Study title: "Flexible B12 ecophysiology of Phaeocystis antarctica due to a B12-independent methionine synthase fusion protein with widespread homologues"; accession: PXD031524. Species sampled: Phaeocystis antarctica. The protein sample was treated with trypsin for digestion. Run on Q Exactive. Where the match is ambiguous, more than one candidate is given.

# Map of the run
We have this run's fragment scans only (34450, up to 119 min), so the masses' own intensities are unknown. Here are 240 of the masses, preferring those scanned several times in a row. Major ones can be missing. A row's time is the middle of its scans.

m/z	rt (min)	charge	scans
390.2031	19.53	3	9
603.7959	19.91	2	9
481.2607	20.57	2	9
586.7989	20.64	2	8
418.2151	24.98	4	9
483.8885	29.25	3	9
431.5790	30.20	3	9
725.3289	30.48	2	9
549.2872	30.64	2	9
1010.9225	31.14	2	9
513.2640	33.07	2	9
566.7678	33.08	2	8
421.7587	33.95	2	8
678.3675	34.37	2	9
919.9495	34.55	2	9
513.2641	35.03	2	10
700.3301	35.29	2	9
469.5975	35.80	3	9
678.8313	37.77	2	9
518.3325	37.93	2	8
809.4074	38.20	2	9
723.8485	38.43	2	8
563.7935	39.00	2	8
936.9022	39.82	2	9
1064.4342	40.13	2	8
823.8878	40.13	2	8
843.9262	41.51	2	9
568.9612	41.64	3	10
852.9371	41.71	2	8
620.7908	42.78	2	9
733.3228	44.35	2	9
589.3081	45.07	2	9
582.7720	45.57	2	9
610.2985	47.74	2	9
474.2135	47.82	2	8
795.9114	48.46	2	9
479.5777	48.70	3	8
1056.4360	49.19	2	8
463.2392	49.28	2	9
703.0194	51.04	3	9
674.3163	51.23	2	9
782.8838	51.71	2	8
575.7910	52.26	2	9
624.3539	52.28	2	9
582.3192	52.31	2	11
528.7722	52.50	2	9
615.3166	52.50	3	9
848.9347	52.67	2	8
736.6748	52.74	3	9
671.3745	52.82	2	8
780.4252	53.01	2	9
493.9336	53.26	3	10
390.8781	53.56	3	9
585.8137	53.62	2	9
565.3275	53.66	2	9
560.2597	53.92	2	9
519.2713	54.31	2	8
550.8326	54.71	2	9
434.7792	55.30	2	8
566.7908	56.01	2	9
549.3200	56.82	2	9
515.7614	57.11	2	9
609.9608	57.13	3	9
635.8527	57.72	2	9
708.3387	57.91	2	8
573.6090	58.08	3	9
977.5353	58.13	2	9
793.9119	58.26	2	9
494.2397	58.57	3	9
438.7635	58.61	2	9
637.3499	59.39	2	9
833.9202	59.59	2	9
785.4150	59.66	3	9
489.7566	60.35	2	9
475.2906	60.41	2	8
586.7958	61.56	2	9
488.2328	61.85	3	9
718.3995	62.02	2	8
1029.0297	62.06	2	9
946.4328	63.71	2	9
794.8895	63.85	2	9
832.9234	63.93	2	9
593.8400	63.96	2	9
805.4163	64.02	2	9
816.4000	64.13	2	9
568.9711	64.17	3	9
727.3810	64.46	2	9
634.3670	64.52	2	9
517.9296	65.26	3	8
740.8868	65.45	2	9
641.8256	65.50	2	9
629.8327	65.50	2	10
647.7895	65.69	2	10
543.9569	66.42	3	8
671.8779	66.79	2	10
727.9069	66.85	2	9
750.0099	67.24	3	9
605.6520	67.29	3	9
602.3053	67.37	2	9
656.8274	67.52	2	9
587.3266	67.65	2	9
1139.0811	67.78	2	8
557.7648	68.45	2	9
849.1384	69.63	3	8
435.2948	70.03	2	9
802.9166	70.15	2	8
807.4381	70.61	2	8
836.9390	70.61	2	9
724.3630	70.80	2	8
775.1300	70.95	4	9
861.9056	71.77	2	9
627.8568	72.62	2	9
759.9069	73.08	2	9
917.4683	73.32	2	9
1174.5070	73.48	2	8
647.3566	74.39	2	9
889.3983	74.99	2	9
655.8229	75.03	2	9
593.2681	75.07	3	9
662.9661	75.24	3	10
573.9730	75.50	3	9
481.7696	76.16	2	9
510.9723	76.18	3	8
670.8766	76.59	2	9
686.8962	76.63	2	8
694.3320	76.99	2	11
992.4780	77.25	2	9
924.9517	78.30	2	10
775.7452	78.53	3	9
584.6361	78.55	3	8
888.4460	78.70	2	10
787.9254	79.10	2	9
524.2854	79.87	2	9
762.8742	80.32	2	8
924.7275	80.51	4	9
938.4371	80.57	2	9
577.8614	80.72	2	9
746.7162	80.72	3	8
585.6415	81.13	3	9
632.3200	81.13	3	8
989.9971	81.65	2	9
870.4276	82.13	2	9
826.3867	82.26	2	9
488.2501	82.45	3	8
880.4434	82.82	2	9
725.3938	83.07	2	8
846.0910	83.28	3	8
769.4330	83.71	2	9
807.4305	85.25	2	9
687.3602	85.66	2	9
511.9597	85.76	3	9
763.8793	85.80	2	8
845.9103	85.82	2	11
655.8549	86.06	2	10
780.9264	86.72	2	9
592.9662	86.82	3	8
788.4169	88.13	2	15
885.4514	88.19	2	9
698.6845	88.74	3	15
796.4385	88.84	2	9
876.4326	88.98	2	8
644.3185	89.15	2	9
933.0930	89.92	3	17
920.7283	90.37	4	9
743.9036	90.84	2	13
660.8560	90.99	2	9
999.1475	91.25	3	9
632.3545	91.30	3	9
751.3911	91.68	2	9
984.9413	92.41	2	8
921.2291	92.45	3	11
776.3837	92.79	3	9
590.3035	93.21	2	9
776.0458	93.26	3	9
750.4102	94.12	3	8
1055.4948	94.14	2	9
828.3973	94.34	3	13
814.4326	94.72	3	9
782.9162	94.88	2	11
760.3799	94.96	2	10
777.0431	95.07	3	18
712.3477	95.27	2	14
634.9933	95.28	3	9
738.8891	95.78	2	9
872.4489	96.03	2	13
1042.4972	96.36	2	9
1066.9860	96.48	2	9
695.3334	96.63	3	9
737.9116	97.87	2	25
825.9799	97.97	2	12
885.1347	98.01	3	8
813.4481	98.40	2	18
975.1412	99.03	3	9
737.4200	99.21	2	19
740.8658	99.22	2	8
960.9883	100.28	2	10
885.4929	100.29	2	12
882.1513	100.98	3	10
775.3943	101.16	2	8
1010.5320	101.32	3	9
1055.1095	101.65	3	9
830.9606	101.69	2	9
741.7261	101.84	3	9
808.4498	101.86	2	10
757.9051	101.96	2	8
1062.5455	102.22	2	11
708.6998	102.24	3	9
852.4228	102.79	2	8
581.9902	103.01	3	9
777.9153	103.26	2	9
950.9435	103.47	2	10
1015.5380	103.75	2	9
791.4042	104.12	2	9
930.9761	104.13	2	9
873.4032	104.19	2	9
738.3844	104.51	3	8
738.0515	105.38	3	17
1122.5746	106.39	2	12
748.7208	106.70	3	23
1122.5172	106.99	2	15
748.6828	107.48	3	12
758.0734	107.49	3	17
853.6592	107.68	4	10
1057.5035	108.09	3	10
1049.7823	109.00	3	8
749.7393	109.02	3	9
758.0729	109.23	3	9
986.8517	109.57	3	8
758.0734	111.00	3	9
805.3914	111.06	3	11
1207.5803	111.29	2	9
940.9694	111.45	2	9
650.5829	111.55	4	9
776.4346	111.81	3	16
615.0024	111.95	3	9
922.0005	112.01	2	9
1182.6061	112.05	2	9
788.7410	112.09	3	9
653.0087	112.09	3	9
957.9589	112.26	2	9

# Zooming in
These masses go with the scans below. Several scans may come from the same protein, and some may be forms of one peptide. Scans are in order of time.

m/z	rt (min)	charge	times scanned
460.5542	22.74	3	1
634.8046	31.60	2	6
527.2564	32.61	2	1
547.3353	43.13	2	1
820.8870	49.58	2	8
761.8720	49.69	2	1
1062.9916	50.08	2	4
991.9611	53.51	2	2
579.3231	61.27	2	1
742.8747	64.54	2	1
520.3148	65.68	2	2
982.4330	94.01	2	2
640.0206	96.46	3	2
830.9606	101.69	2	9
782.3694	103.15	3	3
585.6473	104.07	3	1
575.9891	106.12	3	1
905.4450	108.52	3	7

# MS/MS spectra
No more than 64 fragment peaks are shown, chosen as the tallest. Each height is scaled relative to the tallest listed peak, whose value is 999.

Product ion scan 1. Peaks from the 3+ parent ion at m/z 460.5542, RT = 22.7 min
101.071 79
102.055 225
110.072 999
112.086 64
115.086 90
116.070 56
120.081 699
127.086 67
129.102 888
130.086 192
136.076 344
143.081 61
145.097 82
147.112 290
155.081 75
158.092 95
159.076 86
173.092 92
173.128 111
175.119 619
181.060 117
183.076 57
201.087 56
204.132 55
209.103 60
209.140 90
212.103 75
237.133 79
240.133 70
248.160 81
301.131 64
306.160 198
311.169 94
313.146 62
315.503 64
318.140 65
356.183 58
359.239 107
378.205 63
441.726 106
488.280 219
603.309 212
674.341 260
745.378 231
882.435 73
Fragment ions:
mz,ion
175.119,y1 +R
359.239,y3 +AL
488.280,y4 +E
603.309,y5 +D
674.341,y6 +A
745.378,y7 +A
882.435,y8 +H
441.726,y8(2+)
318.140,b5(2+)
158.092,y1-NH3
102.055,E immonium
110.072,H immonium
112.086,R-NH3 immonium
Leading candidate: NM(ox)HVHAADEALR, probability 99%
Protein: NAD(P)-binding domain-containing protein (PANT1444_LOCUS4143, A0A7S0E5F8)

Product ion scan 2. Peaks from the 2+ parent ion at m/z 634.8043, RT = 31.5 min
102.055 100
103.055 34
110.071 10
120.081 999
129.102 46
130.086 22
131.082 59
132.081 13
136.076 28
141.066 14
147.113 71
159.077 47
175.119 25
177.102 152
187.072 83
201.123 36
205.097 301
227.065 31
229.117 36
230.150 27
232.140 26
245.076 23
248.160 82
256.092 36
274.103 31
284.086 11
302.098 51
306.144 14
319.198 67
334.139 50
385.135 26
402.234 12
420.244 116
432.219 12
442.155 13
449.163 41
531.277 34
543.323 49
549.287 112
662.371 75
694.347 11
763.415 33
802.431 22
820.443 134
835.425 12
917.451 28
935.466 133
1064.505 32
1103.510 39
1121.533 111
Fragment ions:
mz,ion
147.113,y1 +K
248.160,y2 +T
319.198,y3 +A
420.244,y4 +T
549.287,y5 +E
662.371,y6 +I
763.415,y7 +T
820.443,y8 +G
935.466,y9 +D
1064.505,y10 +E
1121.533,y11 +G
205.097,b2 +FG
334.139,b3 +E
449.163,b4 +D
129.102,y1-H2O
130.086,y1-NH3
230.150,y2-H2O
402.234,y4-H2O
531.277,y5-H2O
802.431,y8-H2O
917.451,y9-H2O
1103.510,y11-H2O
177.102,a2
306.144,a3
131.082,internal-GT-CO
141.066,internal-GT-H2O
159.077,internal-GT
187.072,internal-GE
227.065,internal-ED-H2O
245.076,internal-ED
256.092,internal-DGT-H2O
274.103,internal-DGT
284.086,internal-GED-H2O
302.098,internal-GED
102.055,E immonium
120.081,F immonium
Leading candidate: FGEDGTIETATK, probability 99%
Protein: Phosphoglycerate kinase (PANT1444_LOCUS7628, A0A7S0HER1)

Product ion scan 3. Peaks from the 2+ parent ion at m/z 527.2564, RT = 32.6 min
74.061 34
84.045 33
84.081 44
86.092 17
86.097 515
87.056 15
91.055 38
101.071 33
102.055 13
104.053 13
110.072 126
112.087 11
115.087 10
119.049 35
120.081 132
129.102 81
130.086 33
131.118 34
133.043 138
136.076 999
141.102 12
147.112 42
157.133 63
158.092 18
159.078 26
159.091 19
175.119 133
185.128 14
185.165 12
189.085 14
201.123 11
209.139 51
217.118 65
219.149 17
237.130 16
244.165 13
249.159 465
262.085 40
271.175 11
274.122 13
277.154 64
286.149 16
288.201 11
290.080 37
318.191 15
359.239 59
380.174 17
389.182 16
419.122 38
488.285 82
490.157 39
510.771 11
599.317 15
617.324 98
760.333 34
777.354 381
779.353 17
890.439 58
Fragment ions:
mz,ion
175.119,y1 +R
288.201,y2 +I
359.239,y3 +A
488.285,y4 +E
617.324,y5 +E
777.354,y6 +C(cam)
389.182,y6(2+)
890.439,y7 +L
277.154,b2 +YL
158.092,y1-NH3
271.175,y2-NH3
599.317,y5-H2O
760.333,y6-NH3
380.174,y6-H2O(2+)
249.159,a2
157.133,internal-AI-CO
185.128,internal-AI
262.085,internal-C(cam)E-CO
274.122,internal-LC(cam)
290.080,internal-C(cam)E
419.122,internal-C(cam)EE
490.157,internal-C(cam)EEA
84.045,E-H2O immonium
86.097,L/I immonium
102.055,E immonium
112.087,R-NH3 immonium
133.043,C(cam) immonium
136.076,Y immonium
Leading candidate: YLC(cam)EEAIR, probability 99%
Protein: Mg-protoporphyrin IX chelatase (PANT1444_LOCUS14427, A0A7S0EX97)

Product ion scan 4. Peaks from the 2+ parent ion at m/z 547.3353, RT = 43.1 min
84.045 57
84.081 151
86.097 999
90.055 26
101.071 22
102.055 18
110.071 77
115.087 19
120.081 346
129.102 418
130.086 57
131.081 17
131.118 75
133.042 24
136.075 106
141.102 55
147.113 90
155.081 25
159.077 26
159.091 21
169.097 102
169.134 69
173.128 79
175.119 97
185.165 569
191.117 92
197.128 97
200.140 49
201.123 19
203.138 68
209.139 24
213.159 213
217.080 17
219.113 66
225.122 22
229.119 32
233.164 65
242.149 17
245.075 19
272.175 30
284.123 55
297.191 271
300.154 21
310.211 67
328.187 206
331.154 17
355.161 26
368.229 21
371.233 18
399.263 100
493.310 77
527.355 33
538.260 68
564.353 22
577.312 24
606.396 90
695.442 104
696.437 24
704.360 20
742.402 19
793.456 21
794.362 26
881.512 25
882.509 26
Fragment ions:
mz,ion
90.055,y1 +A
203.138,y2 +L
399.263,y4 +PV
527.355,y5 +K
695.442,y7 +PA
881.512,y9 +DA
213.159,b2 +VL
328.187,b3 +D
185.165,a2
141.102,internal-AP-CO
169.097,internal-AP
169.134,internal-PV-CO
197.128,internal-PV
200.140,internal-AK
201.123,internal-LD-CO
229.119,internal-LD
284.123,internal-DAP
297.191,internal-PAK
300.154,internal-LDA
310.211,internal-PVL
355.161,internal-DAPA
368.229,internal-APAK
493.310,internal-PAKPV
606.396,internal-PAKPVL
84.081,K-NH3 immonium
86.097,L/I immonium
882.509,y9 isotope
Leading candidate: VLDAPAKPVLA, probability 99%
Protein: Phosphoglycerate kinase (PANT1444_LOCUS7628, A0A7S0HER1)

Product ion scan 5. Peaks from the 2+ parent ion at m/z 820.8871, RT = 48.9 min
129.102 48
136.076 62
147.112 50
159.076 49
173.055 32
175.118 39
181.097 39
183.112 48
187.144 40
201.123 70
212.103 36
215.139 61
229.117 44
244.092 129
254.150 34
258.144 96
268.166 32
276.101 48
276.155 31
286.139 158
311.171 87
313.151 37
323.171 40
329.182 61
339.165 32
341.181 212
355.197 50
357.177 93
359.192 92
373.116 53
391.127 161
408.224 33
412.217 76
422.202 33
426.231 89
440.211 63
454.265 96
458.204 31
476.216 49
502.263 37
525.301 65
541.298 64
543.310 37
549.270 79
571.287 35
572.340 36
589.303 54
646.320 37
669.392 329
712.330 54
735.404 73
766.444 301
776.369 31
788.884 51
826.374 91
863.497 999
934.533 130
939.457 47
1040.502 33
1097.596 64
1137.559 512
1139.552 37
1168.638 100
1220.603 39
Fragment ions:
mz,ion
147.112,y1 +K
276.155,y2 +E
549.270,y4 +C(cam)L
712.330,y5 +Y
826.374,y6 +N
939.457,y7 +I
1040.502,y8 +T
1137.559,y9 +P
229.117,b2 +ID
286.139,b3 +G
357.177,b4 +A
129.102,y1-H2O
1220.603,y10-CH4SO
339.165,b4-H2O
440.211,b5-CH4SO
201.123,a2
258.144,a3
329.182,a4
788.884,prec-CH4SO(2+)
244.092,internal-DGA
276.101,internal-GAM(ox)
391.127,internal-DGAM(ox)
426.231,internal-PTIN
136.076,Y immonium
Leading candidate: IDGAM(ox)PTINYC(cam)LEK, probability 99%
Protein: Phosphoglycerate kinase (PANT1444_LOCUS7628, A0A7S0HER1)
Looks chimeric with: SAVTIAYAPPPPTVQK (2+), giving b2 159.076, b4 359.192, b6 543.310, y5 572.340, y6 669.392, y7 766.444, y8 863.497, y9 934.533, y10 1097.596, y11 1168.638

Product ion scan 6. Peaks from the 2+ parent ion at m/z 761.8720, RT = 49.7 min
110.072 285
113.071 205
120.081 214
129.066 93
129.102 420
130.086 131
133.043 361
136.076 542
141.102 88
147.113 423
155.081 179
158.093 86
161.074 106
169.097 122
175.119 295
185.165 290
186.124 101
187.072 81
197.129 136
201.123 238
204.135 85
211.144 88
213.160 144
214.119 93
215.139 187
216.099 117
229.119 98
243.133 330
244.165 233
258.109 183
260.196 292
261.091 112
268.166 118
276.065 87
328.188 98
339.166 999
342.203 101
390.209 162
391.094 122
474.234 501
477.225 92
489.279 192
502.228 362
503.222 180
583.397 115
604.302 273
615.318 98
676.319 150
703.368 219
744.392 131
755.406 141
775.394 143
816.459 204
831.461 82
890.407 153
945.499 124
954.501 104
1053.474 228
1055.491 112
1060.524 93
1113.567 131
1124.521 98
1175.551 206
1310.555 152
Fragment ions:
mz,ion
175.119,y1 +R
477.225,y5
676.319,y7 +AQ
775.394,y8 +V
890.407,y9 +D
1053.474,y10 +Y
1124.521,y11 +A
1310.555,y13 +DA
213.160,b2 +LV
328.188,b3 +D
158.093,y1-NH3
615.318,b6-H2O
185.165,a2
258.109,internal-DAA
136.076,Y immonium
Leading candidate: LVDAAYDVAQGGMGR, probability 99%
Protein: NAD(P)-binding domain-containing protein (PANT1444_LOCUS4143, A0A7S0E5F8)
Looks chimeric with: GMC(cam)DDELVDVTNR (2+), giving y3 390.209, y4 489.279, y5 604.302, y7 816.459, y8 945.499, y9 1060.524, y10 1175.551

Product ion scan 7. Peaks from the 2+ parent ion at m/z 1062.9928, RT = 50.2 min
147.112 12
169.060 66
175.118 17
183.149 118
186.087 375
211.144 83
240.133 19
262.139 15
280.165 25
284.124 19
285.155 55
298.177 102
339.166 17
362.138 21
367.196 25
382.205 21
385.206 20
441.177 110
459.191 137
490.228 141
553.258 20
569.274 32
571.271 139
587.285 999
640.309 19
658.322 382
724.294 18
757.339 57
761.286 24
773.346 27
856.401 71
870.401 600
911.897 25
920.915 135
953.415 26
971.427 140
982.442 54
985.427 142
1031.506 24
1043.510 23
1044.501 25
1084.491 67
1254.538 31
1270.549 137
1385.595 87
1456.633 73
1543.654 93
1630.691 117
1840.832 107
Fragment ions:
mz,ion
147.112,y1 +K
262.139,y2 +D
490.228,y4 +PM
587.285,y5 +P
658.322,y6 +A
773.346,y7 +D
870.401,y8 +P
985.427,y9 +D
1084.491,y10 +V
1270.549,y12 +GE
1385.595,y13 +D
1456.633,y14 +A
1543.654,y15 +S
1630.691,y16 +S
1840.832,y18 +PL
920.915,y18(2+)
186.087,b2 +AN
285.155,b3 +V
382.205,b4 +P
569.274,y5-H2O
640.309,y6-H2O
911.897,y18-H2O(2+)
169.060,b2-NH3
183.149,internal-PL-CO
211.144,internal-PL
280.165,internal-PLS-H2O
284.124,internal-PDA
298.177,internal-PLS
385.206,internal-PLSS
441.177,internal-PPMD
571.271,internal-PLSSAD
Leading candidate: ANVPLSSADGEVDPDAPPMDK, probability 99%
Protein: Mg-protoporphyrin IX chelatase (PANT1444_LOCUS14427, A0A7S0EX97)

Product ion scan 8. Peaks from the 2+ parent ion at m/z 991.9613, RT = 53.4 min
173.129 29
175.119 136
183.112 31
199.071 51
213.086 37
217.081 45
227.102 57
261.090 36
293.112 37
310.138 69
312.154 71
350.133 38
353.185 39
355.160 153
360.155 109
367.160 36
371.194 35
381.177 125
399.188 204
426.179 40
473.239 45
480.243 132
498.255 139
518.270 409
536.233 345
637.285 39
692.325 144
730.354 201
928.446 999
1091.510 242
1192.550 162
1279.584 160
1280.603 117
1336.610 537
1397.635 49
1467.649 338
Fragment ions:
mz,ion
175.119,y1 +R
518.270,y5
730.354,y7 +PD
928.446,y9 +PT
1091.510,y10 +Y
1192.550,y11 +T
1279.584,y12 +S
1336.610,y13 +G
1467.649,y14 +M
217.081,b2 +ES
199.071,b2-H2O
312.154,b3-H2O
399.188,b4-H2O
498.255,b5-H2O
213.086,internal-PD
Leading candidate: ESLSVMGSTYPTPDGSAQR, probability 99%
Protein: NAD(P)-binding domain-containing protein (PANT1444_LOCUS4143, A0A7S0E5F8)

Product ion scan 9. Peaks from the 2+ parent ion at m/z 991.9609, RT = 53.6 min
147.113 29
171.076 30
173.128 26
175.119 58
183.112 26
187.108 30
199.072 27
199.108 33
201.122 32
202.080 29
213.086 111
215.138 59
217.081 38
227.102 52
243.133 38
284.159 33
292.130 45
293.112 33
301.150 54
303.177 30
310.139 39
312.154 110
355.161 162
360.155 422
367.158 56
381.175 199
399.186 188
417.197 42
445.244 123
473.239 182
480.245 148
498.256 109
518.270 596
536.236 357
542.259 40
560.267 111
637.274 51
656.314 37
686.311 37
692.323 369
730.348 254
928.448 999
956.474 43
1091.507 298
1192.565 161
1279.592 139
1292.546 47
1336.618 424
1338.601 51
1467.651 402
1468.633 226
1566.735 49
The same precursor as scan 8 and at about the same time. Shared peaks include scan 8's y5, y7, y9, y10, y11, y12, y13 and y14.
Fragment ions:
mz,ion
175.119,y1 +R
303.177,y2 +Q
518.270,y5 +GSA
730.348,y7 +PD
928.448,y9 +PT
1091.507,y10 +Y
1192.565,y11 +T
1279.592,y12 +S
1336.618,y13 +G
1467.651,y14 +M
1566.735,y15 +V
217.081,b2 +ES
417.197,b4 +LS
199.072,b2-H2O
312.154,b3-H2O
399.186,b4-H2O
498.256,b5-H2O
686.311,b7-H2O
173.128,internal-SL-CO
183.112,internal-SL-H2O
187.108,internal-SV
199.108,internal-PT
201.122,internal-SL
213.086,internal-PD
Leading candidate: ESLSVMGSTYPTPDGSAQR, probability 99%
Protein: NAD(P)-binding domain-containing protein (PANT1444_LOCUS4143, A0A7S0E5F8)

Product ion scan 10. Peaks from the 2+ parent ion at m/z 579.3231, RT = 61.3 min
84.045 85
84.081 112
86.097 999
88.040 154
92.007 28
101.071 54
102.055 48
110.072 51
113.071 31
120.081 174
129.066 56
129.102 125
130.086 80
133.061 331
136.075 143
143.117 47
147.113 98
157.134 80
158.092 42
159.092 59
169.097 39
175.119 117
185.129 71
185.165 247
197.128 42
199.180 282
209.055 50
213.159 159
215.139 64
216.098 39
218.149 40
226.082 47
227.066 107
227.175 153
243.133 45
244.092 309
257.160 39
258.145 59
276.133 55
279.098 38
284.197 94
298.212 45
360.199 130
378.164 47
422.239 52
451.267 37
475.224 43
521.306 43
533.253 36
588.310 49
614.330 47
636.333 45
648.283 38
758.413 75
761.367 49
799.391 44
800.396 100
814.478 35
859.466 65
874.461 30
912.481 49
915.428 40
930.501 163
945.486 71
Fragment ions:
mz,ion
147.113,y1 +K
218.149,y2 +A
533.253,y5 +DAE
648.283,y6 +D
761.367,y7 +L
874.461,y8 +L
945.486,y9 +A
213.159,b2 +VL
284.197,b3 +A
129.102,y1-H2O
130.086,y1-NH3
185.165,a2
298.212,internal-LAL
84.045,E-H2O immonium
84.081,K-NH3 immonium
86.097,L/I immonium
88.040,D immonium
102.055,E immonium
Leading candidate: VLALLDDAEAK, probability 99%
Protein: NAD(P)-binding domain-containing protein (PANT1444_LOCUS4143, A0A7S0E5F8)
Looks chimeric with: DQIYDVFQK (2+), giving b2 244.092, y3 422.239, y4 521.306, y5 636.333, y7 912.481

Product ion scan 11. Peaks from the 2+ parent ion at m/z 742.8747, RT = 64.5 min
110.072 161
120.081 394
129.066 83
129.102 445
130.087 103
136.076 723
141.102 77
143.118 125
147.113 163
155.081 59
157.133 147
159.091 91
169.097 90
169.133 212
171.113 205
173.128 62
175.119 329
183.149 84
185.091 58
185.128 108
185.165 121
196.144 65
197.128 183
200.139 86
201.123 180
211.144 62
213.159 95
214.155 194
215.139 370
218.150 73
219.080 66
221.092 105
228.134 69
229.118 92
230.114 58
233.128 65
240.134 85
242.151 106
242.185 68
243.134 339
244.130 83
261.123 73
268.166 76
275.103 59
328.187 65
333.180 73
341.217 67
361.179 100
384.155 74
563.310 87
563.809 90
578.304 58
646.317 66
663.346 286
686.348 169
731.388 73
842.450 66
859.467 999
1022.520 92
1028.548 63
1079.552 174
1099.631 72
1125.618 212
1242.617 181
Fragment ions:
mz,ion
175.119,y1 +R
663.346,y5
859.467,y7 +PV
1079.552,y9 +GY
1242.617,y10 +Y
243.134,b2 +LE
646.317,y5-NH3
215.139,a2
384.155,internal-YGY
136.076,Y immonium
Leading candidate: LEYGYPVPYVER, probability 99%
Protein: NAD(P)-binding domain-containing protein (PANT1444_LOCUS4143, A0A7S0E5F8)

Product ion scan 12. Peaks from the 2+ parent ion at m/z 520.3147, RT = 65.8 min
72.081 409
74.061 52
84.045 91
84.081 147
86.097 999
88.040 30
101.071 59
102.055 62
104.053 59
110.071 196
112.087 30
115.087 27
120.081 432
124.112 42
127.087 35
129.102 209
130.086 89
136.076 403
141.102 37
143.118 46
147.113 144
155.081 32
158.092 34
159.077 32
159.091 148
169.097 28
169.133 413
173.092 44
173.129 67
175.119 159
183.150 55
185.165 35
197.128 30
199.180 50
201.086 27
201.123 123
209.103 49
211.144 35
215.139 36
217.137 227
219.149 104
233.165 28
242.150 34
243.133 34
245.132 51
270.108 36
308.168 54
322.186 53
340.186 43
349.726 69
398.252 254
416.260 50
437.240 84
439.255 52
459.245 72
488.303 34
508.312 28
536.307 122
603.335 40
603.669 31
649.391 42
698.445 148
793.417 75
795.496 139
Fragment ions:
mz,ion
147.113,y1 +K
488.303,y4 +EVI
698.445,y6 +PI
349.726,y6(2+)
795.496,y7 +P
398.252,y7(2+)
245.132,b2 +LM
129.102,y1-H2O
130.086,y1-NH3
217.137,a2
340.186,internal-PIE
437.240,internal-PPIE
439.255,internal-PIEV
536.307,internal-PPIEV
649.391,internal-PPIEVI
72.081,V immonium
84.045,E-H2O immonium
84.081,K-NH3 immonium
86.097,L/I immonium
102.055,E immonium
104.053,M immonium
Leading candidate: LMPPIEVIK, probability 98%
Protein: Mg-protoporphyrin IX chelatase (PANT1444_LOCUS14427, A0A7S0EX97)

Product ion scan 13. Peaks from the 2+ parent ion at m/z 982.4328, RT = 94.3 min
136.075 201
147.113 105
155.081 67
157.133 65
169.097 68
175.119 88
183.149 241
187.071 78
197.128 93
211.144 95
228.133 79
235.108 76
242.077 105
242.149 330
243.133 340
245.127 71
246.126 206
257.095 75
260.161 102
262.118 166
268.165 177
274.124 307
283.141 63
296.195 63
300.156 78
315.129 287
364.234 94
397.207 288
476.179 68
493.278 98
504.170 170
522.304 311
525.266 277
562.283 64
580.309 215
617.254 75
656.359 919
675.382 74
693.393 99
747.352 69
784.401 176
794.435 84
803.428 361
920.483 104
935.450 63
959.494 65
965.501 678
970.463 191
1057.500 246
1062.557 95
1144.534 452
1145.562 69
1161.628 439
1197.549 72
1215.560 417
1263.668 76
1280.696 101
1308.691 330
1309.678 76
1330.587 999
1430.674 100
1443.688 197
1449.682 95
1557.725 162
Fragment ions:
mz,ion
175.119,y1 +R
522.304,y4 +SFL
784.401,y6 +FD
970.463,y8 +GE
1057.500,y9 +S
1144.534,y10 +S
1215.560,y11 +A
1330.587,y12 +D
1443.688,y13 +I
1557.725,y14 +N
1197.549,y11-H2O
242.077,b3-H2O
504.170,b5-NH3
617.254,b6-NH3
300.156,internal-IDA
Leading candidate: GSDFNIDASSGEFDSFLR, probability 90%
Protein: Mg-protoporphyrin IX chelatase (PANT1444_LOCUS14427, A0A7S0EX97)

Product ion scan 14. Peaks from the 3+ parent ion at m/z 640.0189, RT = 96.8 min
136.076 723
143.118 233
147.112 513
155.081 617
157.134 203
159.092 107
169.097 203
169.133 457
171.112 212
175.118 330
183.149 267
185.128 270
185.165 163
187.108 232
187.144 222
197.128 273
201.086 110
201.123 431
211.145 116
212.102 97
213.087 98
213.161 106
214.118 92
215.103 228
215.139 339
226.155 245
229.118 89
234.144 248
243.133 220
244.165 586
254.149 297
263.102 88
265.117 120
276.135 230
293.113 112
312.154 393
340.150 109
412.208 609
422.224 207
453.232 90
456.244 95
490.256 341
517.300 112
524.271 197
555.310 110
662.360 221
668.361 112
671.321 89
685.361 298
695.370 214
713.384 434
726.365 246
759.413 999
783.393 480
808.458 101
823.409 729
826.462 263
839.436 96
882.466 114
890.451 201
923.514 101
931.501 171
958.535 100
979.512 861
Fragment ions:
mz,ion
147.112,y1 +K
234.144,y2 +S
422.224,y4 +TS
668.361,y6 +FV
783.393,y7 +D
882.466,y8 +V
979.512,y9 +P
490.256,y9(2+)
713.384,b6
826.462,b7 +I
695.370,b6-H2O
808.458,b7-H2O
312.154,internal-PVD
456.244,internal-NVEI
Leading candidate: EKNVEIILPVDFVTSSK, probability 90%
Protein: Phosphoglycerate kinase (PANT1444_LOCUS7628, A0A7S0HER1)

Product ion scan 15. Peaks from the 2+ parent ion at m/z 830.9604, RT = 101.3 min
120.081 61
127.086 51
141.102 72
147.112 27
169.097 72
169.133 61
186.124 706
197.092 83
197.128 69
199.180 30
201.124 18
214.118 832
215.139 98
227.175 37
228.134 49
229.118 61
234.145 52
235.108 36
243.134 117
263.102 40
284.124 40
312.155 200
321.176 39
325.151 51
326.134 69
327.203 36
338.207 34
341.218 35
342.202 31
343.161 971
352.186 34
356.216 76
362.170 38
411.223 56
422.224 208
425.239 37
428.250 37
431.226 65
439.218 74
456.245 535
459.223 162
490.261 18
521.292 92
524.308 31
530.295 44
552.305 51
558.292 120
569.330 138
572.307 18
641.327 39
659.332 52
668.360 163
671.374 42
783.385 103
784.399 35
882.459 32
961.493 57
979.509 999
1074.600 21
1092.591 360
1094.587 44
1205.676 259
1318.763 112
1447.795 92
Compared with scan 14, this peptide measures about 257.13 Da lighter. The peaks in common include scan 14's y1, y2, y4, y6, y7, y8, y9 and y9(2+). Moved by the same mass: that scan's b6 to 456.245 (b4 here), b7 to 569.330 (b5 here).
Fragment ions:
mz,ion
147.112,y1 +K
234.145,y2 +S
321.176,y3 +S
422.224,y4 +T
521.292,y5 +V
668.360,y6 +F
783.385,y7 +D
882.459,y8 +V
979.509,y9 +P
490.261,y9(2+)
1092.591,y10 +L
1205.676,y11 +I
1318.763,y12 +I
1447.795,y13 +E
214.118,b2 +NV
343.161,b3 +E
456.245,b4 +I
569.330,b5 +I
961.493,y9-H2O
197.092,b2-NH3
325.151,b3-H2O
326.134,b3-NH3
439.218,b4-NH3
552.305,b5-NH3
186.124,a2
428.250,a4
169.133,internal-PV-CO
197.128,internal-PV
199.180,internal-II-CO
201.124,internal-VT
215.139,internal-EI-CO
227.175,internal-II
229.118,internal-VE
235.108,internal-DF-CO
243.134,internal-EI
263.102,internal-DF
312.155,internal-PVD
338.207,internal-EII-H2O
342.202,internal-VEI
356.216,internal-EII
362.170,internal-VDF
425.239,internal-LPVD
459.223,internal-PVDF
558.292,internal-PVDFV
120.081,F immonium
Leading candidate: NVEIILPVDFVTSSK, probability 99%
Protein: Phosphoglycerate kinase (PANT1444_LOCUS7628, A0A7S0HER1)

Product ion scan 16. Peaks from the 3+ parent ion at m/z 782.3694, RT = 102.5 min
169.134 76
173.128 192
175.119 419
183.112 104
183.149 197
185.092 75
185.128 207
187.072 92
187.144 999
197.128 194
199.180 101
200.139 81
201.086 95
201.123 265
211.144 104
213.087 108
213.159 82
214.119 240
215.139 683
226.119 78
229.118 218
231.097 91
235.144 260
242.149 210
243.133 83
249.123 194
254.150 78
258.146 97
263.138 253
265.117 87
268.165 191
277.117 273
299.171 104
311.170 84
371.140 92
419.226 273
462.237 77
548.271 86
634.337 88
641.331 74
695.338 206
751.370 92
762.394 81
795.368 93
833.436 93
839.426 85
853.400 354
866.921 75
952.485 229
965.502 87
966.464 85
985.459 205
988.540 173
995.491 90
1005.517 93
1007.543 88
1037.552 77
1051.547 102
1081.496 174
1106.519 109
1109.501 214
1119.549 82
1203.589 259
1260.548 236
Fragment ions:
mz,ion
419.226,y4
548.271,y5 +E
695.338,y6 +F
853.400,y8 +AS
1260.548,y11 +FEM
215.139,b2 +TI
197.128,b2-H2O
187.144,a2
Leading candidate: TIIWNGPM(ox)GVFEMASFENGTK, probability 55%; alternatively TIIWNGPMGVFEM(ox)ASFENGTK, probability 35%
Too few site-determining ions to place the modification firmly.
Protein: Phosphoglycerate kinase (PANT1444_LOCUS7628, A0A7S0HER1)

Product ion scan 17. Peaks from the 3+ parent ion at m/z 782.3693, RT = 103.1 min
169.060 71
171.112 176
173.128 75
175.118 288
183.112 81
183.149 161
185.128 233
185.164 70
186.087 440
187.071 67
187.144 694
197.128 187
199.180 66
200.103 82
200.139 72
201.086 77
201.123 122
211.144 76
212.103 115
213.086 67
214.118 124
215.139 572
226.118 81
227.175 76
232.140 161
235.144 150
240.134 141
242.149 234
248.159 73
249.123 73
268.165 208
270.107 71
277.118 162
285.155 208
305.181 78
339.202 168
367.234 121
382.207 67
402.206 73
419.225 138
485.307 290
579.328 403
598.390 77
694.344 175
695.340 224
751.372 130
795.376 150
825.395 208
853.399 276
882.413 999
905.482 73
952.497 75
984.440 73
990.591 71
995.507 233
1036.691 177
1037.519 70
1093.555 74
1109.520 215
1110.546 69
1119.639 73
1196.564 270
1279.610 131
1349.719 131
Fragment ions:
mz,ion
248.159,y2 +TK
305.181,y3 +G
419.225,y4 +N
695.340,y6 +FE
853.399,y8 +AS
984.440,y9 +M
215.139,b2 +TI
197.128,b2-H2O
187.144,a2
Leading candidate: TIIWNGPM(ox)GVFEMASFENGTK, probability 80%; alternatively TIIWNGPMGVFEM(ox)ASFENGTK, probability 10%
Too few site-determining ions to place the modification firmly.
Protein: Phosphoglycerate kinase (PANT1444_LOCUS7628, A0A7S0HER1)

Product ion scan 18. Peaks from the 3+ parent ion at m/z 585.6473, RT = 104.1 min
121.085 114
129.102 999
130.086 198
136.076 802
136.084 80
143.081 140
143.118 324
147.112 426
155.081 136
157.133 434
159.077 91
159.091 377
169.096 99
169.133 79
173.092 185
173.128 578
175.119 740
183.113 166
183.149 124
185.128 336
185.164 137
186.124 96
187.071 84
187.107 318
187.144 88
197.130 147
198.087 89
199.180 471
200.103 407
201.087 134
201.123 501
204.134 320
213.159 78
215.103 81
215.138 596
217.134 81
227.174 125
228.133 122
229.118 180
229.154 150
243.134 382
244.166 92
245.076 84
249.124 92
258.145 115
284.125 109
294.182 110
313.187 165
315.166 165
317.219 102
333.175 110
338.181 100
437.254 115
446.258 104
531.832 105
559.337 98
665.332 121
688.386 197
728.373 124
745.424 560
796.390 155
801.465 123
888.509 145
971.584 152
Fragment ions:
mz,ion
147.112,y1 +K
204.134,y2 +G
333.175,y3 +E
446.258,y4 +L
559.337,y5 +L
688.386,y6 +E
801.465,y7 +L
888.509,y8 +S
201.123,b2 +VT
338.181,b3 +H
437.254,b4 +V
796.390,b9
129.102,y1-H2O
130.086,y1-NH3
186.124,y2-H2O
187.107,y2-NH3
315.166,y3-H2O
183.113,b2-H2O
173.128,a2
Leading candidate: VTHVSTGGGASLELLEGK, probability 99%
Protein: Phosphoglycerate kinase (PANT1444_LOCUS7628, A0A7S0HER1)

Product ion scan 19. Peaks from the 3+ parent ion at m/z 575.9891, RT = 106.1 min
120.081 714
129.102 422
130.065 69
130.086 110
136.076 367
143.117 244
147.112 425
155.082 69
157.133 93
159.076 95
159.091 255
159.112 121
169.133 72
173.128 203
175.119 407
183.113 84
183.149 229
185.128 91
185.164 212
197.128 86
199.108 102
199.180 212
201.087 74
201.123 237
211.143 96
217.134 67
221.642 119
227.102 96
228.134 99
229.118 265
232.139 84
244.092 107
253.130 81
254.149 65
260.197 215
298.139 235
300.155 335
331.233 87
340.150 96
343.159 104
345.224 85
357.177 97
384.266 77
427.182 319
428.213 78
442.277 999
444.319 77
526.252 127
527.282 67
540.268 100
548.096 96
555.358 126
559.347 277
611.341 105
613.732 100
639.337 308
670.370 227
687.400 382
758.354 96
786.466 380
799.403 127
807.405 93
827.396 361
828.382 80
Fragment ions:
mz,ion
147.112,y1 +K
260.197,y2 +I
331.233,y3 +A
444.319,y4 +L
559.347,y5 +D
687.400,y6 +Q
786.466,y7 +V
211.143,b2 +LP
540.268,b5 +EAE
639.337,b6 +V
827.396,b8 +MG
129.102,y1-H2O
130.086,y1-NH3
670.370,y6-NH3
183.149,a2
611.341,a6
799.403,a8
298.139,internal-PEA
300.155,internal-AEV
343.159,internal-VQD
357.177,internal-QDL
427.182,internal-PEAE
428.213,internal-QDLA
526.252,internal-PEAEV
Leading candidate: LPEAEVMGIVQDLAIK, probability 99%
Protein: NAD(P)-binding domain-containing protein (PANT1444_LOCUS4143, A0A7S0E5F8)

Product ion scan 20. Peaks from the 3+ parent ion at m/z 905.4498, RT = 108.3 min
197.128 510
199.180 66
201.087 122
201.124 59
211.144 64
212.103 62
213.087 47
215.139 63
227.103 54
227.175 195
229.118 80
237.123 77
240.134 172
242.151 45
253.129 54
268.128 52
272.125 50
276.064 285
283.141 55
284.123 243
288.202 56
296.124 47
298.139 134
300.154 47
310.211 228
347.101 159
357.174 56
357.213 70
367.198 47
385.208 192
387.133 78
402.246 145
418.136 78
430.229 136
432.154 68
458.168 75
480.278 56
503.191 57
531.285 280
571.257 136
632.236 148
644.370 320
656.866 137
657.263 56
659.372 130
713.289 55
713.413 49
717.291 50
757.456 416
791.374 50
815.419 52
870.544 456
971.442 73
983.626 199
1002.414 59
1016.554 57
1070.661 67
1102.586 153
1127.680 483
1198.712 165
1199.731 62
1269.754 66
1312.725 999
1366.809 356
Fragment ions:
mz,ion
288.202,y2 +LR
402.246,y3 +N
531.285,y4 +E
644.370,y5 +L
757.456,y6 +L
870.544,y7 +I
983.626,y8 +I
1070.661,y9 +S
1127.680,y10 +G
1198.712,y11 +A
1269.754,y12 +A
1366.809,y13 +P
276.064,b2 +DC(cam)
432.154,b4 +VG
503.191,b5 +A
632.236,b6 +E
1002.414,b10
713.289,b7-H2O
199.180,internal-II-CO
201.087,internal-AE
201.124,internal-SI
213.087,internal-DP
227.175,internal-II
229.118,internal-EV
240.134,internal-PAA
272.125,internal-EAA
284.123,internal-ADP
300.154,internal-AEV
347.101,internal-C(cam)AD
357.174,internal-LEN
418.136,internal-AC(cam)AD
Leading candidate: DC(cam)VGAEVEAAC(cam)ADPAAGSIILLENLR, probability 90%
Protein: Phosphoglycerate kinase (PANT1444_LOCUS7628, A0A7S0HER1)

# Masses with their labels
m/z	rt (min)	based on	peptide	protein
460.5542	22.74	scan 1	NM(ox)HVHAADEALR	NAD(P)-binding domain-containing protein (A0A7S0E5F8)
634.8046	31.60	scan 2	FGEDGTIETATK	Phosphoglycerate kinase (A0A7S0HER1)
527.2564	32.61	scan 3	YLC(cam)EEAIR	Mg-protoporphyrin IX chelatase (A0A7S0EX97)
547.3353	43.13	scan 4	VLDAPAKPVLA	Phosphoglycerate kinase (A0A7S0HER1)
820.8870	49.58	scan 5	IDGAM(ox)PTINYC(cam)LEK	Phosphoglycerate kinase (A0A7S0HER1)
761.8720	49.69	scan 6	LVDAAYDVAQGGMGR	NAD(P)-binding domain-containing protein (A0A7S0E5F8)
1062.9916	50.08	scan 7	ANVPLSSADGEVDPDAPPMDK	Mg-protoporphyrin IX chelatase (A0A7S0EX97)
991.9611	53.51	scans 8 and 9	ESLSVMGSTYPTPDGSAQR	NAD(P)-binding domain-containing protein (A0A7S0E5F8)
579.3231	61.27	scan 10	VLALLDDAEAK	NAD(P)-binding domain-containing protein (A0A7S0E5F8)
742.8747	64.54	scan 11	LEYGYPVPYVER	NAD(P)-binding domain-containing protein (A0A7S0E5F8)
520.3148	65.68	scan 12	LMPPIEVIK	Mg-protoporphyrin IX chelatase (A0A7S0EX97)
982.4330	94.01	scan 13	GSDFNIDASSGEFDSFLR	Mg-protoporphyrin IX chelatase (A0A7S0EX97)
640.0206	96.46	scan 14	EKNVEIILPVDFVTSSK	Phosphoglycerate kinase (A0A7S0HER1)
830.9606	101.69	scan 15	NVEIILPVDFVTSSK	Phosphoglycerate kinase (A0A7S0HER1)
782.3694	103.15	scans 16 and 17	TIIWNGPM(ox)GVFEMASFENGTK (site uncertain)	Phosphoglycerate kinase (A0A7S0HER1)
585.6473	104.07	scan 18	VTHVSTGGGASLELLEGK	Phosphoglycerate kinase (A0A7S0HER1)
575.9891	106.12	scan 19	LPEAEVMGIVQDLAIK	NAD(P)-binding domain-containing protein (A0A7S0E5F8)
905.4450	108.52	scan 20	DC(cam)VGAEVEAAC(cam)ADPAAGSIILLENLR	Phosphoglycerate kinase (A0A7S0HER1)

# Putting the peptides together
- Scans 1, 6, 8, 9, 10, 11 and 19: 6 peptides of NAD(P)-binding domain-containing protein (PANT1444_LOCUS4143, A0A7S0E5F8). These scans cover residues 294-327, 572-587, 880-903 and 1183-1193 of its 1229 residues.
- Scans 2, 4, 5, 14, 15, 16, 17, 18 and 20: 8 peptides of Phosphoglycerate kinase (PANT1444_LOCUS7628, A0A7S0HER1). These scans cover residues 54-67, 111-136, 213-223, 288-316, 346-366 and 402-419 of its 430 residues.
- Scans 3, 7, 12 and 13: 4 peptides of Mg-protoporphyrin IX chelatase (PANT1444_LOCUS14427, A0A7S0EX97). These scans cover residues 58-84, 276-283 and 613-633 of its 705 residues.